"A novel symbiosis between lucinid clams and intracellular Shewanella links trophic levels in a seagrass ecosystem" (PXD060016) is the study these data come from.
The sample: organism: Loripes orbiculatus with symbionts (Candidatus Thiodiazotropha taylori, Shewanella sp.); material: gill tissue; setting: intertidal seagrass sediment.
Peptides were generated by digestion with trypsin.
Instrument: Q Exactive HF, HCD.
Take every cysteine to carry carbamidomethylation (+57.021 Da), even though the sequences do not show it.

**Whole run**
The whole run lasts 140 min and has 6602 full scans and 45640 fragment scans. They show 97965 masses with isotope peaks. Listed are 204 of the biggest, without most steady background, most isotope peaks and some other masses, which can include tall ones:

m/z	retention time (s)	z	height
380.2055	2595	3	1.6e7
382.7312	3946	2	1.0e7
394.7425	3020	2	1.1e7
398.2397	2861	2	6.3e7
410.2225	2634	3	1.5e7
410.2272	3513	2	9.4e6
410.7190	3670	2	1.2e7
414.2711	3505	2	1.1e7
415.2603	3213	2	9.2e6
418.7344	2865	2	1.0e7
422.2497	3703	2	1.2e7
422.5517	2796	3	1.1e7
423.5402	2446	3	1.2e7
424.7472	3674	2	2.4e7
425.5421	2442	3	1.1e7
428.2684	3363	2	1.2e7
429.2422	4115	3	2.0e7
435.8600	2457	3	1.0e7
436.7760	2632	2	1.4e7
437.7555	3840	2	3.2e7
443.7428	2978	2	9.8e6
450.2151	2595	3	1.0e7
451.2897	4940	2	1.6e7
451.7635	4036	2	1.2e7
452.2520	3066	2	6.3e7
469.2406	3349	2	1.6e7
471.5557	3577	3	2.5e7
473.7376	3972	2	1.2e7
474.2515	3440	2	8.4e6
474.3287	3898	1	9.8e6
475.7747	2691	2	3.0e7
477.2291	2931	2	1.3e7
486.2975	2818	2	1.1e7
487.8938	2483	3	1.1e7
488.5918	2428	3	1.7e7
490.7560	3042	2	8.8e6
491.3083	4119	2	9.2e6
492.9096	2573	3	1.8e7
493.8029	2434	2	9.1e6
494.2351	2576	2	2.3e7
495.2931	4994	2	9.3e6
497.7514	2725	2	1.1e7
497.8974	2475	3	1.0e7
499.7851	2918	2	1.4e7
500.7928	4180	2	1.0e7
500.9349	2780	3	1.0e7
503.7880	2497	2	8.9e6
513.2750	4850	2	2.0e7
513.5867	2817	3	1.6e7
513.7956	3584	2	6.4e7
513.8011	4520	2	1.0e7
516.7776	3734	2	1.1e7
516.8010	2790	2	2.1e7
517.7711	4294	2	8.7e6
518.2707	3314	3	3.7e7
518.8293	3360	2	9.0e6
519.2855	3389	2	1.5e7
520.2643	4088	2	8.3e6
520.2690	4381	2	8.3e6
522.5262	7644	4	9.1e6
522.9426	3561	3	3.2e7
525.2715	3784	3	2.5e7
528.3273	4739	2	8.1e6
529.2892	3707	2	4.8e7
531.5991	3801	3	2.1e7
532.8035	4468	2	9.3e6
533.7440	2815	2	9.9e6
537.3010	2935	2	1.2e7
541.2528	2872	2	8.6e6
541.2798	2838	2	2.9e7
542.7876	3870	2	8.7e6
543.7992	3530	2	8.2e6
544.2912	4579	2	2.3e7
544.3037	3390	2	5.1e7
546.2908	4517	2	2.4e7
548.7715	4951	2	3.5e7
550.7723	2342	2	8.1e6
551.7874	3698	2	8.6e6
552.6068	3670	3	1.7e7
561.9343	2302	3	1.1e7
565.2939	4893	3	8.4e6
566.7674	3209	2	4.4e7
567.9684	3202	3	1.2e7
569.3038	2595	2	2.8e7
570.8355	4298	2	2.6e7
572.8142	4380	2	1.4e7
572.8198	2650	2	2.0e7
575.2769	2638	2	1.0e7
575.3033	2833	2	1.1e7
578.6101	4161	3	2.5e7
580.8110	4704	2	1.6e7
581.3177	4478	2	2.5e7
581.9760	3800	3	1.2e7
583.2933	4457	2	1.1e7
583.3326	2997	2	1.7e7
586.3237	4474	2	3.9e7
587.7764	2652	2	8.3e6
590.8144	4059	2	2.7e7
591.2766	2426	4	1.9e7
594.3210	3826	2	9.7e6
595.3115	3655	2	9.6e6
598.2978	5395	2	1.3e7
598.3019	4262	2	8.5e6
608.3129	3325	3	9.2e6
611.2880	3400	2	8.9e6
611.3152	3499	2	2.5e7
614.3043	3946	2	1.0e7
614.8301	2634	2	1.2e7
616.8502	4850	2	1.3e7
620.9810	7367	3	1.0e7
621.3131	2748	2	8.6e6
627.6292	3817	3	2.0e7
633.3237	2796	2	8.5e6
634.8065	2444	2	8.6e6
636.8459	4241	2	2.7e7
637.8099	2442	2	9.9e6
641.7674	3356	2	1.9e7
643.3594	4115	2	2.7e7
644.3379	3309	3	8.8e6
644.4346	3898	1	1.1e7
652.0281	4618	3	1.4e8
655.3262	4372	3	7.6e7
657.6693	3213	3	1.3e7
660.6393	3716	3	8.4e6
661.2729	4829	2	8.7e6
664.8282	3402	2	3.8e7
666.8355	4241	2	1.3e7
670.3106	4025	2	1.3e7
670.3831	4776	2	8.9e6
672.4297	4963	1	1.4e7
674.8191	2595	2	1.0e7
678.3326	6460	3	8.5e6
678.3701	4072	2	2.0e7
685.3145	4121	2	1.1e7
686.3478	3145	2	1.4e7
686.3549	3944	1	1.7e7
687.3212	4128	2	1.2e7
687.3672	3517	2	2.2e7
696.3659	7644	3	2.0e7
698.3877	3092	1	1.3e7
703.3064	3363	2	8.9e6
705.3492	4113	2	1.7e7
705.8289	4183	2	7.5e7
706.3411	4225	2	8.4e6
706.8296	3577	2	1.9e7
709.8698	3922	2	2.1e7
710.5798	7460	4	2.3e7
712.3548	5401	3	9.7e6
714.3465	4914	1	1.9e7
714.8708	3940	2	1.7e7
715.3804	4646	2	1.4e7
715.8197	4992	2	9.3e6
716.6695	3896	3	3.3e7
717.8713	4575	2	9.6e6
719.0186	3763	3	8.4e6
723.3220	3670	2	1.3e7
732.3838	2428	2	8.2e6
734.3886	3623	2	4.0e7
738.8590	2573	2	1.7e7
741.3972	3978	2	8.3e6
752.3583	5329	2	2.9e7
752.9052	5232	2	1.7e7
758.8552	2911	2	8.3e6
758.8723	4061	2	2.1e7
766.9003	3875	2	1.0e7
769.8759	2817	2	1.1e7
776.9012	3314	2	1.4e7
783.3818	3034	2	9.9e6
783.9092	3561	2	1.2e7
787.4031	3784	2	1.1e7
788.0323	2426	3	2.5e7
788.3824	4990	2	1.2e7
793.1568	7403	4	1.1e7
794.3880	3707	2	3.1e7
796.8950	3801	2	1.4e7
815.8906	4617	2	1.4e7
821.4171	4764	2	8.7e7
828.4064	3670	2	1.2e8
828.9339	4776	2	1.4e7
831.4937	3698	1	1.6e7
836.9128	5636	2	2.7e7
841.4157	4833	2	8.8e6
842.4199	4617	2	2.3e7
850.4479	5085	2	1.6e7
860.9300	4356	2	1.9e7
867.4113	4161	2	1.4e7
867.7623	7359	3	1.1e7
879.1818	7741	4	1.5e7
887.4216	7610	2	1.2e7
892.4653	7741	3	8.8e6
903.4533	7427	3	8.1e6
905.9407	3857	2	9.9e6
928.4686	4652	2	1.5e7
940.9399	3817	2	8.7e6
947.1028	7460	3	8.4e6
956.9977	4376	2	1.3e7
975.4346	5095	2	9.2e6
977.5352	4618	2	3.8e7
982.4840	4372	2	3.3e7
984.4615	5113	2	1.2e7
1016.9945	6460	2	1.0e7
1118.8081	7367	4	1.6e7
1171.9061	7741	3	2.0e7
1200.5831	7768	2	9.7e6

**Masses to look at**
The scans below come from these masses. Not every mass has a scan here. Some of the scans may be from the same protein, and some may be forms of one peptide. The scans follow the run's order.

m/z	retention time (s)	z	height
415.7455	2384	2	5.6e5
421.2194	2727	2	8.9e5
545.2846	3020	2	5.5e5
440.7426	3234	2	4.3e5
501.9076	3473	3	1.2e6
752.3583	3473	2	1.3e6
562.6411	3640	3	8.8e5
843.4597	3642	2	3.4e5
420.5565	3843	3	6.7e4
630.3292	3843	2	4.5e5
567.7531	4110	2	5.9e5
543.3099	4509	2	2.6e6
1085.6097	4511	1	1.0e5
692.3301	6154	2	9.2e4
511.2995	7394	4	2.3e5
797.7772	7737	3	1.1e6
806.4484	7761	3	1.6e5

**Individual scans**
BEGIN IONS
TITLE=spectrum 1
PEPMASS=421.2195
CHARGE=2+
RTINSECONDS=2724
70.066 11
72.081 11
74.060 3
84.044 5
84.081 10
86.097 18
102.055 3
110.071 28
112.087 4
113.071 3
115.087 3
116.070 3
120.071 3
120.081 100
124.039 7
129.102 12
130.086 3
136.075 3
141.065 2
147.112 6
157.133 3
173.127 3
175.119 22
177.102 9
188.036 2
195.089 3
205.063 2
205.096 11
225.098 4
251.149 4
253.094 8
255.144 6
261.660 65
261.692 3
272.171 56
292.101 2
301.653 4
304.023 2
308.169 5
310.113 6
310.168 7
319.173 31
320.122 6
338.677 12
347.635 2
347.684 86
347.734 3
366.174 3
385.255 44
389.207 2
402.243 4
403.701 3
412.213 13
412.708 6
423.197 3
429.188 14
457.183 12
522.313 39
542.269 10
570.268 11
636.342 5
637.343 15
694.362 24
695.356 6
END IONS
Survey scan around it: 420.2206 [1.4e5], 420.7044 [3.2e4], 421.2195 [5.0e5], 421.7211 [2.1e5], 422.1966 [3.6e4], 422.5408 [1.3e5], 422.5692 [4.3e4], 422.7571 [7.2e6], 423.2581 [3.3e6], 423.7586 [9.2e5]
Peptide matches:
* FGDHLPR (confidence 99%)
Fragment assignments: 70.066 immonium P, 86.097 immonium L/I, 110.071 immonium H, 112.087 immonium R-NH3, 120.081 immonium F, 175.119 y1, 177.102 a2, 205.096 b2, 225.098 internal-DH-CO, 251.149 internal-HL, 253.094 internal-DH, 255.144 y2-NH3, 261.660 y4(2+), 272.171 y2, 310.113 internal-GDH, 310.168 y5-H2O(2+), 319.173 y5(2+), 320.122 b3, 338.677 y6-H2O(2+), 347.684 y6(2+), 366.174 internal-DHL, 385.255 y3, 412.213 p-H2O(2+), 412.708 p-NH3(2+), 423.197 internal-GDHL, 429.188 a4, 457.183 b4, 522.313 y4, 542.269 a5, 570.268 b5, 637.343 y5, 694.362 y6

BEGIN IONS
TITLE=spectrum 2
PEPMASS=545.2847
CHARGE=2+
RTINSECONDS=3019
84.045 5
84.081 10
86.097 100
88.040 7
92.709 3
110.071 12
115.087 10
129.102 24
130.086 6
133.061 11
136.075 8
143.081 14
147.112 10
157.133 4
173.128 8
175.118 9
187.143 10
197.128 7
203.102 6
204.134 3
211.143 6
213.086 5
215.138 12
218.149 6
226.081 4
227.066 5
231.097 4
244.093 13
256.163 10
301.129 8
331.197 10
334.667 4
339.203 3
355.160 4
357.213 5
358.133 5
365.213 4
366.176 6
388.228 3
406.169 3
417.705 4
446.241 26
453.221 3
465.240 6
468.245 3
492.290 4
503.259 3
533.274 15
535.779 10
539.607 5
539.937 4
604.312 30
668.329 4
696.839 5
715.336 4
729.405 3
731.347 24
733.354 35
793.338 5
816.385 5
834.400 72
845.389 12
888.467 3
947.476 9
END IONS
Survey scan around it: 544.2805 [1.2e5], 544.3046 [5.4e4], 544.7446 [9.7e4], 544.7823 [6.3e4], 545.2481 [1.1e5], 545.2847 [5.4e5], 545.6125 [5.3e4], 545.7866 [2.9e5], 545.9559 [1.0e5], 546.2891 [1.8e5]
Peptide matches:
* AAITEASPMAK (confidence 99%)
Fragment assignments: 84.045 immonium E-H2O, 84.081 immonium K-NH3, 86.097 immonium L/I, 115.087 a2, 129.102 y1-H2O, 130.086 y1-NH3, 143.081 b2, 147.112 y1, 187.143 internal-IT-CO, 197.128 internal-IT-H2O, 203.102 internal-TE-CO, 213.086 internal-TE-H2O, 215.138 internal-IT, 218.149 y2, 231.097 internal-TE, 256.163 b3, 339.203 b4-H2O, 357.213 b4, 417.705 y8(2+), 446.241 y4, 465.240 y9-H2O(2+), 468.245 b5-H2O, 533.274 y5, 604.312 y6, 733.354 y7, 816.385 y8-H2O, 834.400 y8, 947.476 y9

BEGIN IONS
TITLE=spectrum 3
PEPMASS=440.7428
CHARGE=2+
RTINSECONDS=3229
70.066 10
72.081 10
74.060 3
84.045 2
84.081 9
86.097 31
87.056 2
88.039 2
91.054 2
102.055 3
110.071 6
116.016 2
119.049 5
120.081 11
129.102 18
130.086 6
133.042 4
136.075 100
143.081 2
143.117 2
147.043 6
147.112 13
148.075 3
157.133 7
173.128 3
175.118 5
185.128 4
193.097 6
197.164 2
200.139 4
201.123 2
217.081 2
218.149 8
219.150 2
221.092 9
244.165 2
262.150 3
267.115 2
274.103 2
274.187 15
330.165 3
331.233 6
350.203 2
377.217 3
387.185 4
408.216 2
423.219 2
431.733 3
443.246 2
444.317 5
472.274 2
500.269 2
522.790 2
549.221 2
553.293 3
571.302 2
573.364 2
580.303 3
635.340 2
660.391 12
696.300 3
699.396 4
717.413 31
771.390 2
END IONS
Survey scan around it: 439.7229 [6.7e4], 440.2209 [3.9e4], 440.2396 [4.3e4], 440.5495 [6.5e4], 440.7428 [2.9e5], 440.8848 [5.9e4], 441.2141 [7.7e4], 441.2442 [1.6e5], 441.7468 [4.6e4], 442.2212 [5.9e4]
Peptide matches:
* YGSELLAK (confidence 99%)
Fragment assignments: 84.045 immonium E-H2O, 84.081 immonium K-NH3, 86.097 immonium L/I, 102.055 immonium E, 129.102 y1-H2O, 130.086 y1-NH3, 136.075 immonium Y, 147.112 y1, 157.133 internal-LA-CO, 185.128 internal-LA, 193.097 a2, 200.139 y2-H2O, 201.123 y2-NH3, 217.081 internal-SE, 218.149 y2, 219.150 y2 13C, 221.092 b2, 274.103 internal-GSE, 330.165 internal-SEL, 331.233 y3, 350.203 y7-H2O(2+), 387.185 internal-GSEL, 431.733 p-H2O(2+), 443.246 internal-SELL, 444.317 y4, 573.364 y5, 660.391 y6, 699.396 y7-H2O, 717.413 y7

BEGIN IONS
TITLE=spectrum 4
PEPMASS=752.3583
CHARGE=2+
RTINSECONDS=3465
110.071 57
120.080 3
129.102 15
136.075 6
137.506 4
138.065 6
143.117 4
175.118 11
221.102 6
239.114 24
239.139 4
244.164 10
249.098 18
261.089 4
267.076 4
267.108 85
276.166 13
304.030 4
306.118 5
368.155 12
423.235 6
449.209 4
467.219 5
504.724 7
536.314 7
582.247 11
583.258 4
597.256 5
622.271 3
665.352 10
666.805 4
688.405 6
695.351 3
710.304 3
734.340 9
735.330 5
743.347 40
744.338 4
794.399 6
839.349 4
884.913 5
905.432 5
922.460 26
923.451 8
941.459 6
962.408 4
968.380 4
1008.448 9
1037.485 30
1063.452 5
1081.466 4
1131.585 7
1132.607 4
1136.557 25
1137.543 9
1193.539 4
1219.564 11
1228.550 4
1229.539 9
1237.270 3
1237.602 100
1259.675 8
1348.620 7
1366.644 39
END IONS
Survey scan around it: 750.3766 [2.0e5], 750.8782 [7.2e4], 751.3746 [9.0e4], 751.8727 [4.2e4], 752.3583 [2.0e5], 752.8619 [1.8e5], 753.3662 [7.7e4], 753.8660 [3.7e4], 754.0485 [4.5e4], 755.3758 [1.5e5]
Peptide matches:
* HETVDQEELFTR (confidence 99%)
Fragment assignments: 110.071 immonium H, 120.080 immonium F, 175.118 y1, 239.114 a2, 249.098 b2-H2O, 267.108 b2, 276.166 y2, 368.155 b3, 423.235 y3, 449.209 b4-H2O, 467.219 b4, 536.314 y4, 582.247 b5, 665.352 y5, 710.304 b6, 743.347 p-H2O(2+), 794.399 y6, 839.349 b7, 905.432 y7-NH3, 922.460 y7, 968.380 b8, 1037.485 y8, 1063.452 b9-H2O, 1081.466 b9, 1136.557 y9, 1228.550 b10, 1237.602 y10, 1348.620 y11-H2O, 1366.644 y11

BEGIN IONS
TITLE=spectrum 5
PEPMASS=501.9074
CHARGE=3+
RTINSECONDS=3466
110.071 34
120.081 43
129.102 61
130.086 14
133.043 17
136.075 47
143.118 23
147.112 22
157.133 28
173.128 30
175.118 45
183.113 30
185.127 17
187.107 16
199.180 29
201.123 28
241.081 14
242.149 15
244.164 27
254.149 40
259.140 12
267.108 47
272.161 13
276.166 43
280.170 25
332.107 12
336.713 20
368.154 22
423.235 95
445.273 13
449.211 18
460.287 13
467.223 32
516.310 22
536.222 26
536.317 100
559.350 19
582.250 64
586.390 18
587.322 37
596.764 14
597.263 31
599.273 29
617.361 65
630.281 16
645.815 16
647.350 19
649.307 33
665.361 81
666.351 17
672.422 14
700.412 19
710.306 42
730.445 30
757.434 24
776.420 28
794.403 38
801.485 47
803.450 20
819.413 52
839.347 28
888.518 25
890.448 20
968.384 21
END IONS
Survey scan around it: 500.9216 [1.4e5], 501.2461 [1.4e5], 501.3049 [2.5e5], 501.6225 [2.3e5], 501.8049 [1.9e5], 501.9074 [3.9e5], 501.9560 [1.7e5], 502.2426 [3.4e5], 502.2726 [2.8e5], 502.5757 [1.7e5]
Same neutral mass as scan 4, in a different charge state and at about the same time. The peaks in common include that scan's b7, b8, y1, y2, y3, y4, y5 and y6.
Peptide matches:
* HETVDQEELFTR (confidence 99%)
Fragment assignments: 110.071 immonium H, 120.081 immonium F, 175.118 y1, 259.140 y2-NH3, 267.108 b2, 276.166 y2, 368.154 b3, 423.235 y3, 449.211 b4-H2O, 467.223 b4, 536.317 y4, 582.250 b5, 647.350 y5-H2O, 665.361 y5, 710.306 b6, 794.403 y6, 839.347 b7, 968.384 b8

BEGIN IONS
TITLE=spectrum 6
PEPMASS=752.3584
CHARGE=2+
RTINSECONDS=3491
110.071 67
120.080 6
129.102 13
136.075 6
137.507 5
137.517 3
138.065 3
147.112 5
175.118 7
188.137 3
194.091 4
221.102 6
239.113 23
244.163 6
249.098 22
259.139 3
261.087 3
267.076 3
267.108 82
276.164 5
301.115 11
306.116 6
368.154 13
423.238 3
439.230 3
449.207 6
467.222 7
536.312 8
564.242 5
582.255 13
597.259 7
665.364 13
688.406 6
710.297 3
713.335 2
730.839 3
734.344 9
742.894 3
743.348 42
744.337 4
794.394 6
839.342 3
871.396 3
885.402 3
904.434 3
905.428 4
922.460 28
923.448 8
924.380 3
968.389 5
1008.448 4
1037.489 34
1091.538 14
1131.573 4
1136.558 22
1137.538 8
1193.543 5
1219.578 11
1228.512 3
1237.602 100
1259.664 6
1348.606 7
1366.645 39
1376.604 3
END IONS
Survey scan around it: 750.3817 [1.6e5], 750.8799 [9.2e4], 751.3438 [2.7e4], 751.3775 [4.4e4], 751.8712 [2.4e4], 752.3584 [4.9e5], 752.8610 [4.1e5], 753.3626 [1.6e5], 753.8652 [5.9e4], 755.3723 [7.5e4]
Same precursor as scan 4 and at about the same time. Shared peaks include that scan's y4, y5, y6, y7, y8, y9, y10 and y11.
Peptide matches:
* HETVDQEELFTR (confidence 99%)
Fragment assignments: 110.071 immonium H, 120.080 immonium F, 175.118 y1, 239.113 a2, 249.098 b2-H2O, 259.139 y2-NH3, 267.108 b2, 276.164 y2, 368.154 b3, 423.238 y3, 439.230 a4, 449.207 b4-H2O, 467.222 b4, 536.312 y4, 564.242 b5-H2O, 582.255 b5, 665.364 y5, 710.297 b6, 743.348 p-H2O(2+), 794.394 y6, 839.342 b7, 905.428 y7-NH3, 922.460 y7, 968.389 b8, 1037.489 y8, 1136.558 y9, 1219.578 y10-H2O, 1237.602 y10, 1366.645 y11

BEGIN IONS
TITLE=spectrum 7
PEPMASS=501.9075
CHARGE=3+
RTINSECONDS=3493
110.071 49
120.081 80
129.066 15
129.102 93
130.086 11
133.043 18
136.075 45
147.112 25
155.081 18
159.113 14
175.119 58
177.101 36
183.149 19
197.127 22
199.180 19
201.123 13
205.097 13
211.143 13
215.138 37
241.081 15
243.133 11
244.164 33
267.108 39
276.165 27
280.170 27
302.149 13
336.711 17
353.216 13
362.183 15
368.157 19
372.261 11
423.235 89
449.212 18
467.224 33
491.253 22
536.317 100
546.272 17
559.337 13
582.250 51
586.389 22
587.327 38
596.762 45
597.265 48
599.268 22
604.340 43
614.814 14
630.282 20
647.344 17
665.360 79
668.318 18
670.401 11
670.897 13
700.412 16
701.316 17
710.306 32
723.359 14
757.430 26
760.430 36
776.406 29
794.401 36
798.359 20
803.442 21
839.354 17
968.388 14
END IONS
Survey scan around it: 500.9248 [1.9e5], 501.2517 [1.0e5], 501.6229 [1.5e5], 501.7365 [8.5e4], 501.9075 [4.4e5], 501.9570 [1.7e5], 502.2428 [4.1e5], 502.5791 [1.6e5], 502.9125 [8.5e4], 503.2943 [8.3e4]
Same precursor as scan 5 and at about the same time. Shared peaks include scan 5's b7, b8, y1, y2, y3, y4, y5 and y6.
Peptide matches:
* HETVDQEELFTR (confidence 99%)
Fragment assignments: 110.071 immonium H, 120.081 immonium F, 175.119 y1, 201.123 internal-TV, 215.138 internal-EL-CO, 243.133 internal-EL, 267.108 b2, 276.165 y2, 368.157 b3, 423.235 y3, 449.212 b4-H2O, 467.224 b4, 536.317 y4, 582.250 b5, 647.344 y5-H2O, 665.360 y5, 710.306 b6, 794.401 y6, 839.354 b7, 968.388 b8
Probably co-isolated: YGRPLLGCTIKPK, charge 3, m/z 501.62; its peaks: 147.112 y1, 244.164 y2, 372.261 y3, 586.389 y5, 587.327 b5, 700.412 b6, 757.430 b7, 803.442 y7

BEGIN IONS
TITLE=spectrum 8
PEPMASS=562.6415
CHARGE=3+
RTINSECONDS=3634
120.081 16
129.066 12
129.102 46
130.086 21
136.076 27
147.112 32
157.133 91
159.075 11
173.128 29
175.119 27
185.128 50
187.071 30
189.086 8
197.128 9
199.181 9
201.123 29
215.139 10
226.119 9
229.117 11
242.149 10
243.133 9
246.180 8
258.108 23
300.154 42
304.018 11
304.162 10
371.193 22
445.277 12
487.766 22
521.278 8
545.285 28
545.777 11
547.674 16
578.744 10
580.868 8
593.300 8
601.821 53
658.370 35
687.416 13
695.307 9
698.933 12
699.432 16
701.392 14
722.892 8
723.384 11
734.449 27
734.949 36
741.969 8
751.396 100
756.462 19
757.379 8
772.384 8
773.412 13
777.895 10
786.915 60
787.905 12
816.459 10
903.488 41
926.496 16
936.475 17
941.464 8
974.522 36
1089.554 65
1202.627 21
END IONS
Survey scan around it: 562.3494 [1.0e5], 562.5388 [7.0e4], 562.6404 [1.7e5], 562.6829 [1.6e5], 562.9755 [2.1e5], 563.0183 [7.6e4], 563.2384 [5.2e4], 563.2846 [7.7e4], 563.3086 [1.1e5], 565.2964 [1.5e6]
Peptide matches:
* LAGELLDASENKGAAVK (confidence 99%)
Fragment assignments: 129.066 internal-AG, 129.102 y1-H2O, 130.086 y1-NH3, 147.112 y1, 157.133 a2, 159.075 internal-AS, 185.128 b2, 187.071 internal-GE, 201.123 internal-LD-CO, 215.139 internal-EL-CO, 229.117 internal-LD, 242.149 b3, 243.133 internal-EL, 246.180 y2, 258.108 internal-AGE, 300.154 internal-GEL, 371.193 b4, 445.277 y5, 487.766 y10(2+), 545.285 y11(2+), 601.821 y12(2+), 658.370 y13(2+), 687.416 y7, 722.892 y14(2+), 751.396 y15(2+), 786.915 y16(2+), 816.459 y8, 903.488 y9, 974.522 y10, 1089.554 y11, 1202.627 y12

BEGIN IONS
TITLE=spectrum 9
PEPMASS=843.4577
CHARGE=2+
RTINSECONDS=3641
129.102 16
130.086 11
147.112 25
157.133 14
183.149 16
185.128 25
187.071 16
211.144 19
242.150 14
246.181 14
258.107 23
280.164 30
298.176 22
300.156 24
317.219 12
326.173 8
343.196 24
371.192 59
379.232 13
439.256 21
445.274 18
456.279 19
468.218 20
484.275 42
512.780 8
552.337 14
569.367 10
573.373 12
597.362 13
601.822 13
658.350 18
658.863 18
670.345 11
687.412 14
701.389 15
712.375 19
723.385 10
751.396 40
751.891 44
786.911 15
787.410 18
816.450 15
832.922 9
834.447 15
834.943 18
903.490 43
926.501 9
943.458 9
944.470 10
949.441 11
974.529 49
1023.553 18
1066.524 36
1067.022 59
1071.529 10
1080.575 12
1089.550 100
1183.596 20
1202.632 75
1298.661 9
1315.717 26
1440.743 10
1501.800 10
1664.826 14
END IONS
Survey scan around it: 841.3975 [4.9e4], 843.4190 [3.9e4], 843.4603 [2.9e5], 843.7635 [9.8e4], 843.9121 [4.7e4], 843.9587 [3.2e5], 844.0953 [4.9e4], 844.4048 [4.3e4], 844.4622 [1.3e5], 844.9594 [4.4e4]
The same neutral mass as scan 8, in a different charge state and at about the same time. Recurring here: that scan's y8, y9, y10, y11, y12, y12(2+), y15(2+) and y16(2+).
Peptide matches:
* LAGELLDASENKGAAVK (confidence 99%)
Fragment assignments: 129.102 y1-H2O, 130.086 y1-NH3, 147.112 y1, 157.133 a2, 185.128 b2, 187.071 internal-GE, 242.150 b3, 246.181 y2, 258.107 internal-AGE, 300.156 internal-GEL, 317.219 y3, 343.196 a4, 371.192 b4, 445.274 y5, 456.279 a5, 484.275 b5, 569.367 a6, 573.373 y6, 597.362 b6, 601.822 y12(2+), 687.412 y7, 712.375 b7, 751.396 y15(2+), 751.891 y15(2+) 13C, 786.911 y16(2+), 787.410 y16(2+) 13C, 816.450 y8, 834.447 p-H2O(2+), 834.943 p-NH3(2+), 903.490 y9, 974.529 y10, 1071.529 y11-H2O, 1089.550 y11, 1202.632 y12, 1298.661 b13, 1315.717 y13, 1440.743 b15, 1501.800 y15

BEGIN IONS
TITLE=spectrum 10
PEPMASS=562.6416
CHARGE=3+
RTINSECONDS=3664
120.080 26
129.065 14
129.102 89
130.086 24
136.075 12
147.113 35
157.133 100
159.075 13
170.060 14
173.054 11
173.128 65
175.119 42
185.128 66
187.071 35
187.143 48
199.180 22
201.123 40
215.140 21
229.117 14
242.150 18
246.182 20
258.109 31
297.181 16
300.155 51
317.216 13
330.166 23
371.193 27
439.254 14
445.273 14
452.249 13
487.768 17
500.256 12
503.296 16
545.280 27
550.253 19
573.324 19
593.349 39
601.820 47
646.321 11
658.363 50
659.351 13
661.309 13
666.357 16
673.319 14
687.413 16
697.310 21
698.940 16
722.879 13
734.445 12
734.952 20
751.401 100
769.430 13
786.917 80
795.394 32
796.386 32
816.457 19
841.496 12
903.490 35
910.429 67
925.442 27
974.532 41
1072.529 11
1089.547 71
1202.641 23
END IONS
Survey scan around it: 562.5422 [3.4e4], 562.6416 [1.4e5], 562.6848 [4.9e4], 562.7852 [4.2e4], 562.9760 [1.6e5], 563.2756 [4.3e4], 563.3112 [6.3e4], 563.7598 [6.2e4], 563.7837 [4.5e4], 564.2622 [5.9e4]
The same precursor as scan 8 and at about the same time. Recurring here: scan 8's y11, y11(2+), y12, y12(2+), y13(2+), y14(2+), y15(2+) and y16(2+).
Peptide matches:
* LAGELLDASENKGAAVK (confidence 99%)
Fragment assignments: 129.065 internal-AG, 129.102 y1-H2O, 130.086 y1-NH3, 147.113 y1, 157.133 a2, 159.075 internal-AS, 185.128 b2, 187.071 internal-GE, 201.123 internal-LD-CO, 229.117 internal-LD, 242.150 b3, 246.182 y2, 258.109 internal-AGE, 300.155 internal-GEL, 317.216 y3, 371.193 b4, 445.273 y5, 452.249 y9(2+), 487.768 y10(2+), 545.280 y11(2+), 601.820 y12(2+), 658.363 y13(2+), 687.413 y7, 722.879 y14(2+), 751.401 y15(2+), 786.917 y16(2+), 816.457 y8, 903.490 y9, 974.532 y10, 1072.529 y11-NH3, 1089.547 y11, 1202.641 y12

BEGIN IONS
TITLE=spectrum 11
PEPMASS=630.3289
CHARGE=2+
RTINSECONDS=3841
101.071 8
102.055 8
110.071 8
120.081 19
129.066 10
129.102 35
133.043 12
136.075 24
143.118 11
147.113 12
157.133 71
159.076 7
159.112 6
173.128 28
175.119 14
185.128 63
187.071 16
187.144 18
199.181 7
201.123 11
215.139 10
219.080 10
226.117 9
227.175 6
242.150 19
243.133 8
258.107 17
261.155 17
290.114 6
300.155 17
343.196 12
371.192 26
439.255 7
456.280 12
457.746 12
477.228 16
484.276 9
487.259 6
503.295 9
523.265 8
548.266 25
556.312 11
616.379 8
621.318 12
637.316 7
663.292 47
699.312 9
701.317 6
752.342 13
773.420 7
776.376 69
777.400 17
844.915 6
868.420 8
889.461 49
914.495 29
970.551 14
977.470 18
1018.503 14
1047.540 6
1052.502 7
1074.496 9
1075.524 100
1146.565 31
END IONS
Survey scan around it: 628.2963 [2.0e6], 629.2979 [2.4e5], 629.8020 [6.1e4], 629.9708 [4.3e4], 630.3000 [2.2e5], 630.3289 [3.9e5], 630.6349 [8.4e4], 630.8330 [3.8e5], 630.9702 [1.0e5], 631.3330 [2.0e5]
Against scan 9, the neutral mass is about 426.26 Da lighter. The peaks in common include scan 9's b2, b3, b4, b5 and y1. Shifted by that mass: scan 9's y7 to 261.155 (y2 here), y9 to 477.228 (y4 here), y10 to 548.266 (y5 here), y11 to 663.292 (y6 here), y12 to 776.376 (y7 here).
Peptide matches:
* LAGELLDASENK (confidence 99%)
Fragment assignments: 101.071 internal-AG-CO, 102.055 immonium E, 129.066 internal-AG, 129.102 y1-H2O, 147.113 y1, 157.133 a2, 159.076 internal-AS, 185.128 b2, 187.071 internal-GE, 199.181 internal-LL-CO, 215.139 internal-EL-CO, 227.175 internal-LL, 242.150 b3, 243.133 internal-EL, 258.107 internal-AGE, 261.155 y2, 300.155 internal-GEL, 343.196 a4, 371.192 b4, 456.280 a5, 477.228 y4, 484.276 b5, 548.266 y5, 621.318 p-H2O(2+), 663.292 y6, 776.376 y7, 889.461 y8, 1018.503 y9, 1075.524 y10, 1146.565 y11

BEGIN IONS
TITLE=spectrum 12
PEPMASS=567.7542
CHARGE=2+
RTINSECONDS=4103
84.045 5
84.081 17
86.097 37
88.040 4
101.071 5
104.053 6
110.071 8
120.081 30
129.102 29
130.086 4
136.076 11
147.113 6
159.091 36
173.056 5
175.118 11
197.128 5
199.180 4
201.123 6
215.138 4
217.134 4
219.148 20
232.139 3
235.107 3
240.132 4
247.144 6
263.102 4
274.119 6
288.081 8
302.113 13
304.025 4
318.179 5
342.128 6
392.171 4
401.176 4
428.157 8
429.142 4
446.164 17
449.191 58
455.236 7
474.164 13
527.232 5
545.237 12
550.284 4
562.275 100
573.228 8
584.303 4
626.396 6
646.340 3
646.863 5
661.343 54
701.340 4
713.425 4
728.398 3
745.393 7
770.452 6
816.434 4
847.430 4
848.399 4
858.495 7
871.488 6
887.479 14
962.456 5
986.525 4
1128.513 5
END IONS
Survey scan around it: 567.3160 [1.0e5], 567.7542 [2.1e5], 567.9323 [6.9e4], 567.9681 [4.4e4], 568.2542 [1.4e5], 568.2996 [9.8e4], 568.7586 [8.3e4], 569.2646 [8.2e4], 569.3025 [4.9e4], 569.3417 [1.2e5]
Peptide matches:
* GDDWVIGCGR (confidence 99%)
Fragment assignments: 86.097 immonium L/I, 88.040 immonium D, 159.091 immonium W, 173.056 b2, 175.118 y1, 232.139 y2, 274.119 internal-DW-CO, 288.081 b3, 302.113 internal-DW, 392.171 y3, 446.164 a4, 449.191 y4, 474.164 b4, 545.237 a5, 562.275 y5, 573.228 b5, 661.343 y6, 847.430 y7, 962.456 y8

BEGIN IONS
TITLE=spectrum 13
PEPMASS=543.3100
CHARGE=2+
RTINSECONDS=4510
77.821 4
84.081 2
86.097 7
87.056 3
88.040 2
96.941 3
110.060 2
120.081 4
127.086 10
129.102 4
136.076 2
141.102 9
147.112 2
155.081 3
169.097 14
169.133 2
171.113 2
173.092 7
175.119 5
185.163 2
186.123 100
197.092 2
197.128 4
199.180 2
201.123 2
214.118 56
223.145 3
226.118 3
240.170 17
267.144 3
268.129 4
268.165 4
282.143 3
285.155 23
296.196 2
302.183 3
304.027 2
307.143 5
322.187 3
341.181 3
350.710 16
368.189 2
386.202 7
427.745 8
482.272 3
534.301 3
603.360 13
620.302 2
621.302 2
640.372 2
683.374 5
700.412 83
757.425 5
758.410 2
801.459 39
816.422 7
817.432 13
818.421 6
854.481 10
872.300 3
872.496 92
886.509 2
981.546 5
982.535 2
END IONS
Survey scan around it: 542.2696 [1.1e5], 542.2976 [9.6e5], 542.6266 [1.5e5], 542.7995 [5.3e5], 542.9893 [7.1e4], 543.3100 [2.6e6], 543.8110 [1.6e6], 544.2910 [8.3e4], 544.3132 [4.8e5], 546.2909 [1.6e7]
Peptide matches:
* NVATPPAIFR (confidence 99%)
Fragment assignments: 86.097 immonium L/I, 87.056 a1, 120.081 immonium F, 141.102 internal-PA-CO, 155.081 internal-AT-H2O, 169.097 internal-PA, 171.113 internal-VA, 173.092 internal-AT, 175.119 y1, 186.123 a2, 197.092 b2-NH3, 214.118 b2, 267.144 b3-H2O, 268.129 b3-NH3, 285.155 b3, 302.183 y5(2+), 322.187 y2, 350.710 y6(2+), 368.189 b4-H2O, 386.202 b4, 427.745 y8-H2O(2+), 534.301 p-H2O(2+), 603.360 y5, 700.412 y6, 801.459 y7, 854.481 y8-H2O, 872.496 y8

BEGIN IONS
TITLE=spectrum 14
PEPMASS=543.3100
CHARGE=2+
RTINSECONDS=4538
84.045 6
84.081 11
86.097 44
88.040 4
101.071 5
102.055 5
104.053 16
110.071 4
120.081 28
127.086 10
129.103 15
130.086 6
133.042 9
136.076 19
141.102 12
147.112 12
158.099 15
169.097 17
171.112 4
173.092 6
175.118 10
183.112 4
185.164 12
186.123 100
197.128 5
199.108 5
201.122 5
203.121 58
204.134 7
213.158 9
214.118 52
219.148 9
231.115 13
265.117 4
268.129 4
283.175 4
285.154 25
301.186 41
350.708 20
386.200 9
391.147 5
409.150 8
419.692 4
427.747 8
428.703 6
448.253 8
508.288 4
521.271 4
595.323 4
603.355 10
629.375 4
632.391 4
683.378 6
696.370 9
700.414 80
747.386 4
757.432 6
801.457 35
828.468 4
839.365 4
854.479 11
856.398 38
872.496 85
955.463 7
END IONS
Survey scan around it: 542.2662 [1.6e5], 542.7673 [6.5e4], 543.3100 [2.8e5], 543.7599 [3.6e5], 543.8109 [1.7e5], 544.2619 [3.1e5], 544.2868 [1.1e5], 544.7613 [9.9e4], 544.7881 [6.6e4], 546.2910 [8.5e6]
The same precursor as scan 13 and at about the same time. Shared peaks include that scan's b3, b4, y1, y5, y6, y6(2+), y7 and y8.
Peptide matches:
* NVATPPAIFR (confidence 95%)
Fragment assignments: 86.097 immonium L/I, 120.081 immonium F, 141.102 internal-PA-CO, 169.097 internal-PA, 171.112 internal-VA, 173.092 internal-AT, 175.118 y1, 186.123 a2, 199.108 internal-TP, 214.118 b2, 268.129 b3-NH3, 285.154 b3, 350.708 y6(2+), 386.200 b4, 427.747 y8-H2O(2+), 603.355 y5, 683.378 y6-NH3, 700.414 y6, 801.457 y7, 854.479 y8-H2O, 872.496 y8

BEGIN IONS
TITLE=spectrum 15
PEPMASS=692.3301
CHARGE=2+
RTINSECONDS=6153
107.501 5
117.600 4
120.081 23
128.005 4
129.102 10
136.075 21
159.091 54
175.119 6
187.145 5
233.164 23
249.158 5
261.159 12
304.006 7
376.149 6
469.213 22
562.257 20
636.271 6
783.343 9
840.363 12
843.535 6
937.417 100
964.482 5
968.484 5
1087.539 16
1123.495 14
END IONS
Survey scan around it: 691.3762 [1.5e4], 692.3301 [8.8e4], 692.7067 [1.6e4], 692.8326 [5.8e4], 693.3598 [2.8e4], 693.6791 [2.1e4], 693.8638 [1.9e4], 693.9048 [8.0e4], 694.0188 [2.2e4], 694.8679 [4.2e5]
Peptide matches:
* FIWPGFSENMR (confidence 98%)
Fragment assignments: 120.081 immonium F, 159.091 immonium W, 175.119 y1, 233.164 a2, 261.159 b2, 469.213 y8(2+), 562.257 y9(2+), 636.271 y5, 783.343 y6, 840.363 y7, 937.417 y8, 1123.495 y9

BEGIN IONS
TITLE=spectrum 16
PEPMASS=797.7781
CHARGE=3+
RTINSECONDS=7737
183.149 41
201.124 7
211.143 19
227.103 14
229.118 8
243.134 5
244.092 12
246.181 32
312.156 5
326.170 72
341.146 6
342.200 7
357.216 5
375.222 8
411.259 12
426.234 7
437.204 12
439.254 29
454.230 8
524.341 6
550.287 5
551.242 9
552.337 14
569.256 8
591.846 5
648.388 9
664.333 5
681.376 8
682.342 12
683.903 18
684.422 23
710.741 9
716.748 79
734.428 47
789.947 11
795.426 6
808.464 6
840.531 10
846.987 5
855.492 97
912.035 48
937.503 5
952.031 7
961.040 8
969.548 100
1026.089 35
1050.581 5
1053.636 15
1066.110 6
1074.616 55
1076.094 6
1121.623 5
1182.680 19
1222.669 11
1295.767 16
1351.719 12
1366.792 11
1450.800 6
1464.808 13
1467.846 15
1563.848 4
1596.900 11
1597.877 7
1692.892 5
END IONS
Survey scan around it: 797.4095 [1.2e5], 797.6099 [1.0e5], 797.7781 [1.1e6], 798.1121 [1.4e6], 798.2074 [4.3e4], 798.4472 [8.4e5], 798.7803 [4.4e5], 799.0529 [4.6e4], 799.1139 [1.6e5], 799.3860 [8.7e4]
Peptide matches:
* GGEPLDLLETALENVRPLVEVK (confidence 99%)
Fragment assignments: 183.149 internal-PL-CO, 201.124 internal-LD-CO, 211.143 internal-PL, 227.103 internal-EP, 229.118 internal-LD, 243.134 internal-LE, 244.092 b3, 246.181 y2, 326.170 internal-PLD, 341.146 b4, 342.200 internal-LDL, 357.216 y3-H2O, 375.222 y3, 426.234 a5, 439.254 internal-PLDL, 454.230 b5, 551.242 b6-H2O, 552.337 internal-PLDLL, 569.256 b6, 591.846 y10(2+), 648.388 y11(2+), 664.333 b7-H2O, 681.376 internal-PLDLLE, 682.342 b7, 683.903 y12(2+), 684.422 y6, 716.748 y19(3+), 734.428 y13(2+), 789.947 y14-H2O(2+), 795.426 b8, 840.531 y7, 846.987 y15-NH3(2+), 855.492 y15(2+), 912.035 y16(2+), 961.040 y17-NH3(2+), 969.548 y17(2+), 1026.089 y18(2+), 1053.636 y9, 1066.110 y19-NH3(2+), 1074.616 y19(2+), 1182.680 y10, 1295.767 y11, 1366.792 y12, 1467.846 y13, 1596.900 y14

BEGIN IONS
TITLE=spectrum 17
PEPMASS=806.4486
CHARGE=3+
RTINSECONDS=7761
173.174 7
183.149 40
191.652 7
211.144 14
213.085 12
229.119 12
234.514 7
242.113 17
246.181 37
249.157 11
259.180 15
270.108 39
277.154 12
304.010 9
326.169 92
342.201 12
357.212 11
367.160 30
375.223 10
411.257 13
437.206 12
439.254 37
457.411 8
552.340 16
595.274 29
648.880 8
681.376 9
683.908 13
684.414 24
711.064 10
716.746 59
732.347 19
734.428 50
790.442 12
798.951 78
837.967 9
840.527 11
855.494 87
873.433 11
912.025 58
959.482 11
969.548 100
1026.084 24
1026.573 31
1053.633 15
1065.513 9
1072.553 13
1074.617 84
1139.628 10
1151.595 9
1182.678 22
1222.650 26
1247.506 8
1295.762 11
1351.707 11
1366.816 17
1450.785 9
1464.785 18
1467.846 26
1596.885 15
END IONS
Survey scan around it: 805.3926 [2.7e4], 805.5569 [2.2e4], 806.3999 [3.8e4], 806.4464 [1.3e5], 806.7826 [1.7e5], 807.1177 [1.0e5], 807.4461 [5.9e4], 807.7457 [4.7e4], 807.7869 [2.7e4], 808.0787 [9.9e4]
Relative to scan 16, this peptide measures about 26.01 Da heavier. Recurring here: scan 16's y13(2+), y14, y15(2+), y16(2+), y17(2+), y18(2+), y19(2+) and y19(3+). Moved by the same mass: that scan's b3 to 270.108, b4 to 367.160, b6 to 595.274.
Peptide matches:
* (+26.02)-GGEPLDLLETALENVRPLVEVK (confidence 75%)
* something unlisted (confidence 25%)
Fragment assignments: 183.149 internal-PL-CO, 211.144 internal-PL, 229.119 internal-LD, 242.113 a3, 246.181 y2, 270.108 b3, 326.169 internal-PLD, 342.201 internal-LDL, 357.212 y3-H2O, 367.160 b4, 375.223 y3, 439.254 internal-PLDL, 552.340 internal-PLDLL, 595.274 b6, 681.376 internal-PLDLLE, 683.908 y12(2+), 716.746 y19(3+), 734.428 y13(2+), 790.442 y14-NH3(2+), 798.951 y14(2+), 840.527 y7, 855.494 y15(2+), 912.025 y16(2+), 969.548 y17(2+), 1026.084 y18(2+), 1053.633 y9, 1074.617 y19(2+), 1182.678 y10, 1295.762 y11, 1366.816 y12, 1467.846 y13, 1596.885 y14

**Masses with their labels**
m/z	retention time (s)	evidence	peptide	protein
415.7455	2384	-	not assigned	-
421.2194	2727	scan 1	FGDHLPR	Phosphoenolpyruvate carboxykinase (GTP) (A0A9E4N4R8)
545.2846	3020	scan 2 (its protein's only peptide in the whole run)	AAITEASPMAK	rpsF (rests on one peptide)
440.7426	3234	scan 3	YGSELLAK	rpsG
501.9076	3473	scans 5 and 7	HETVDQEELFTR	Phosphoenolpyruvate carboxykinase (GTP) (A0A9E4N4R8)
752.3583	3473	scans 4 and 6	HETVDQEELFTR	Phosphoenolpyruvate carboxykinase (GTP) (A0A9E4N4R8)
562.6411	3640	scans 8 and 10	LAGELLDASENKGAAVK	rpsG
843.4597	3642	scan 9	LAGELLDASENKGAAVK	rpsG
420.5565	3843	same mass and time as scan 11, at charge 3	LAGELLDASENK	rpsG
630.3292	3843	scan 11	LAGELLDASENK	rpsG
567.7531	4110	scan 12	GDDWVIGCGR	Phosphoenolpyruvate carboxykinase (GTP) (A0A9E4N4R8)
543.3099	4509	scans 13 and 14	NVATPPAIFR	Phosphoenolpyruvate carboxykinase (GTP) (A0A9E4N4R8)
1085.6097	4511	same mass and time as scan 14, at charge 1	NVATPPAIFR	Phosphoenolpyruvate carboxykinase (GTP) (A0A9E4N4R8)
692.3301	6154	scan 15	FIWPGFSENMR	Phosphoenolpyruvate carboxykinase (GTP) (A0A9E4N4R8)
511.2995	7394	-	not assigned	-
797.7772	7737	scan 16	GGEPLDLLETALENVRPLVEVK	rpsG
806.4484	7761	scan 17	(+26.02)-GGEPLDLLETALENVRPLVEVK (uncertain)	rpsG, if the peptide is right

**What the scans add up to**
- Scans 1, 4, 5, 6, 7, 12, 13, 14 and 15: 5 peptides of Phosphoenolpyruvate carboxykinase (GTP) (JAZ07_09375, A0A9E4N4R8, Candidatus Thiodiazotropha). These scans cover residues 10-19, 125-134, 146-156 and 210-228 of its 255 residues.
- Scans 3, 8, 9, 10, 11 and 16: 4 peptides of Small ribosomal subunit protein uS7 (rpsG, A0A9E4NJJ1, Candidatus Thiodiazotropha). These scans cover residues 18-25, 55-76 and 120-136 of its 156 residues. Scan 17 may belong here too.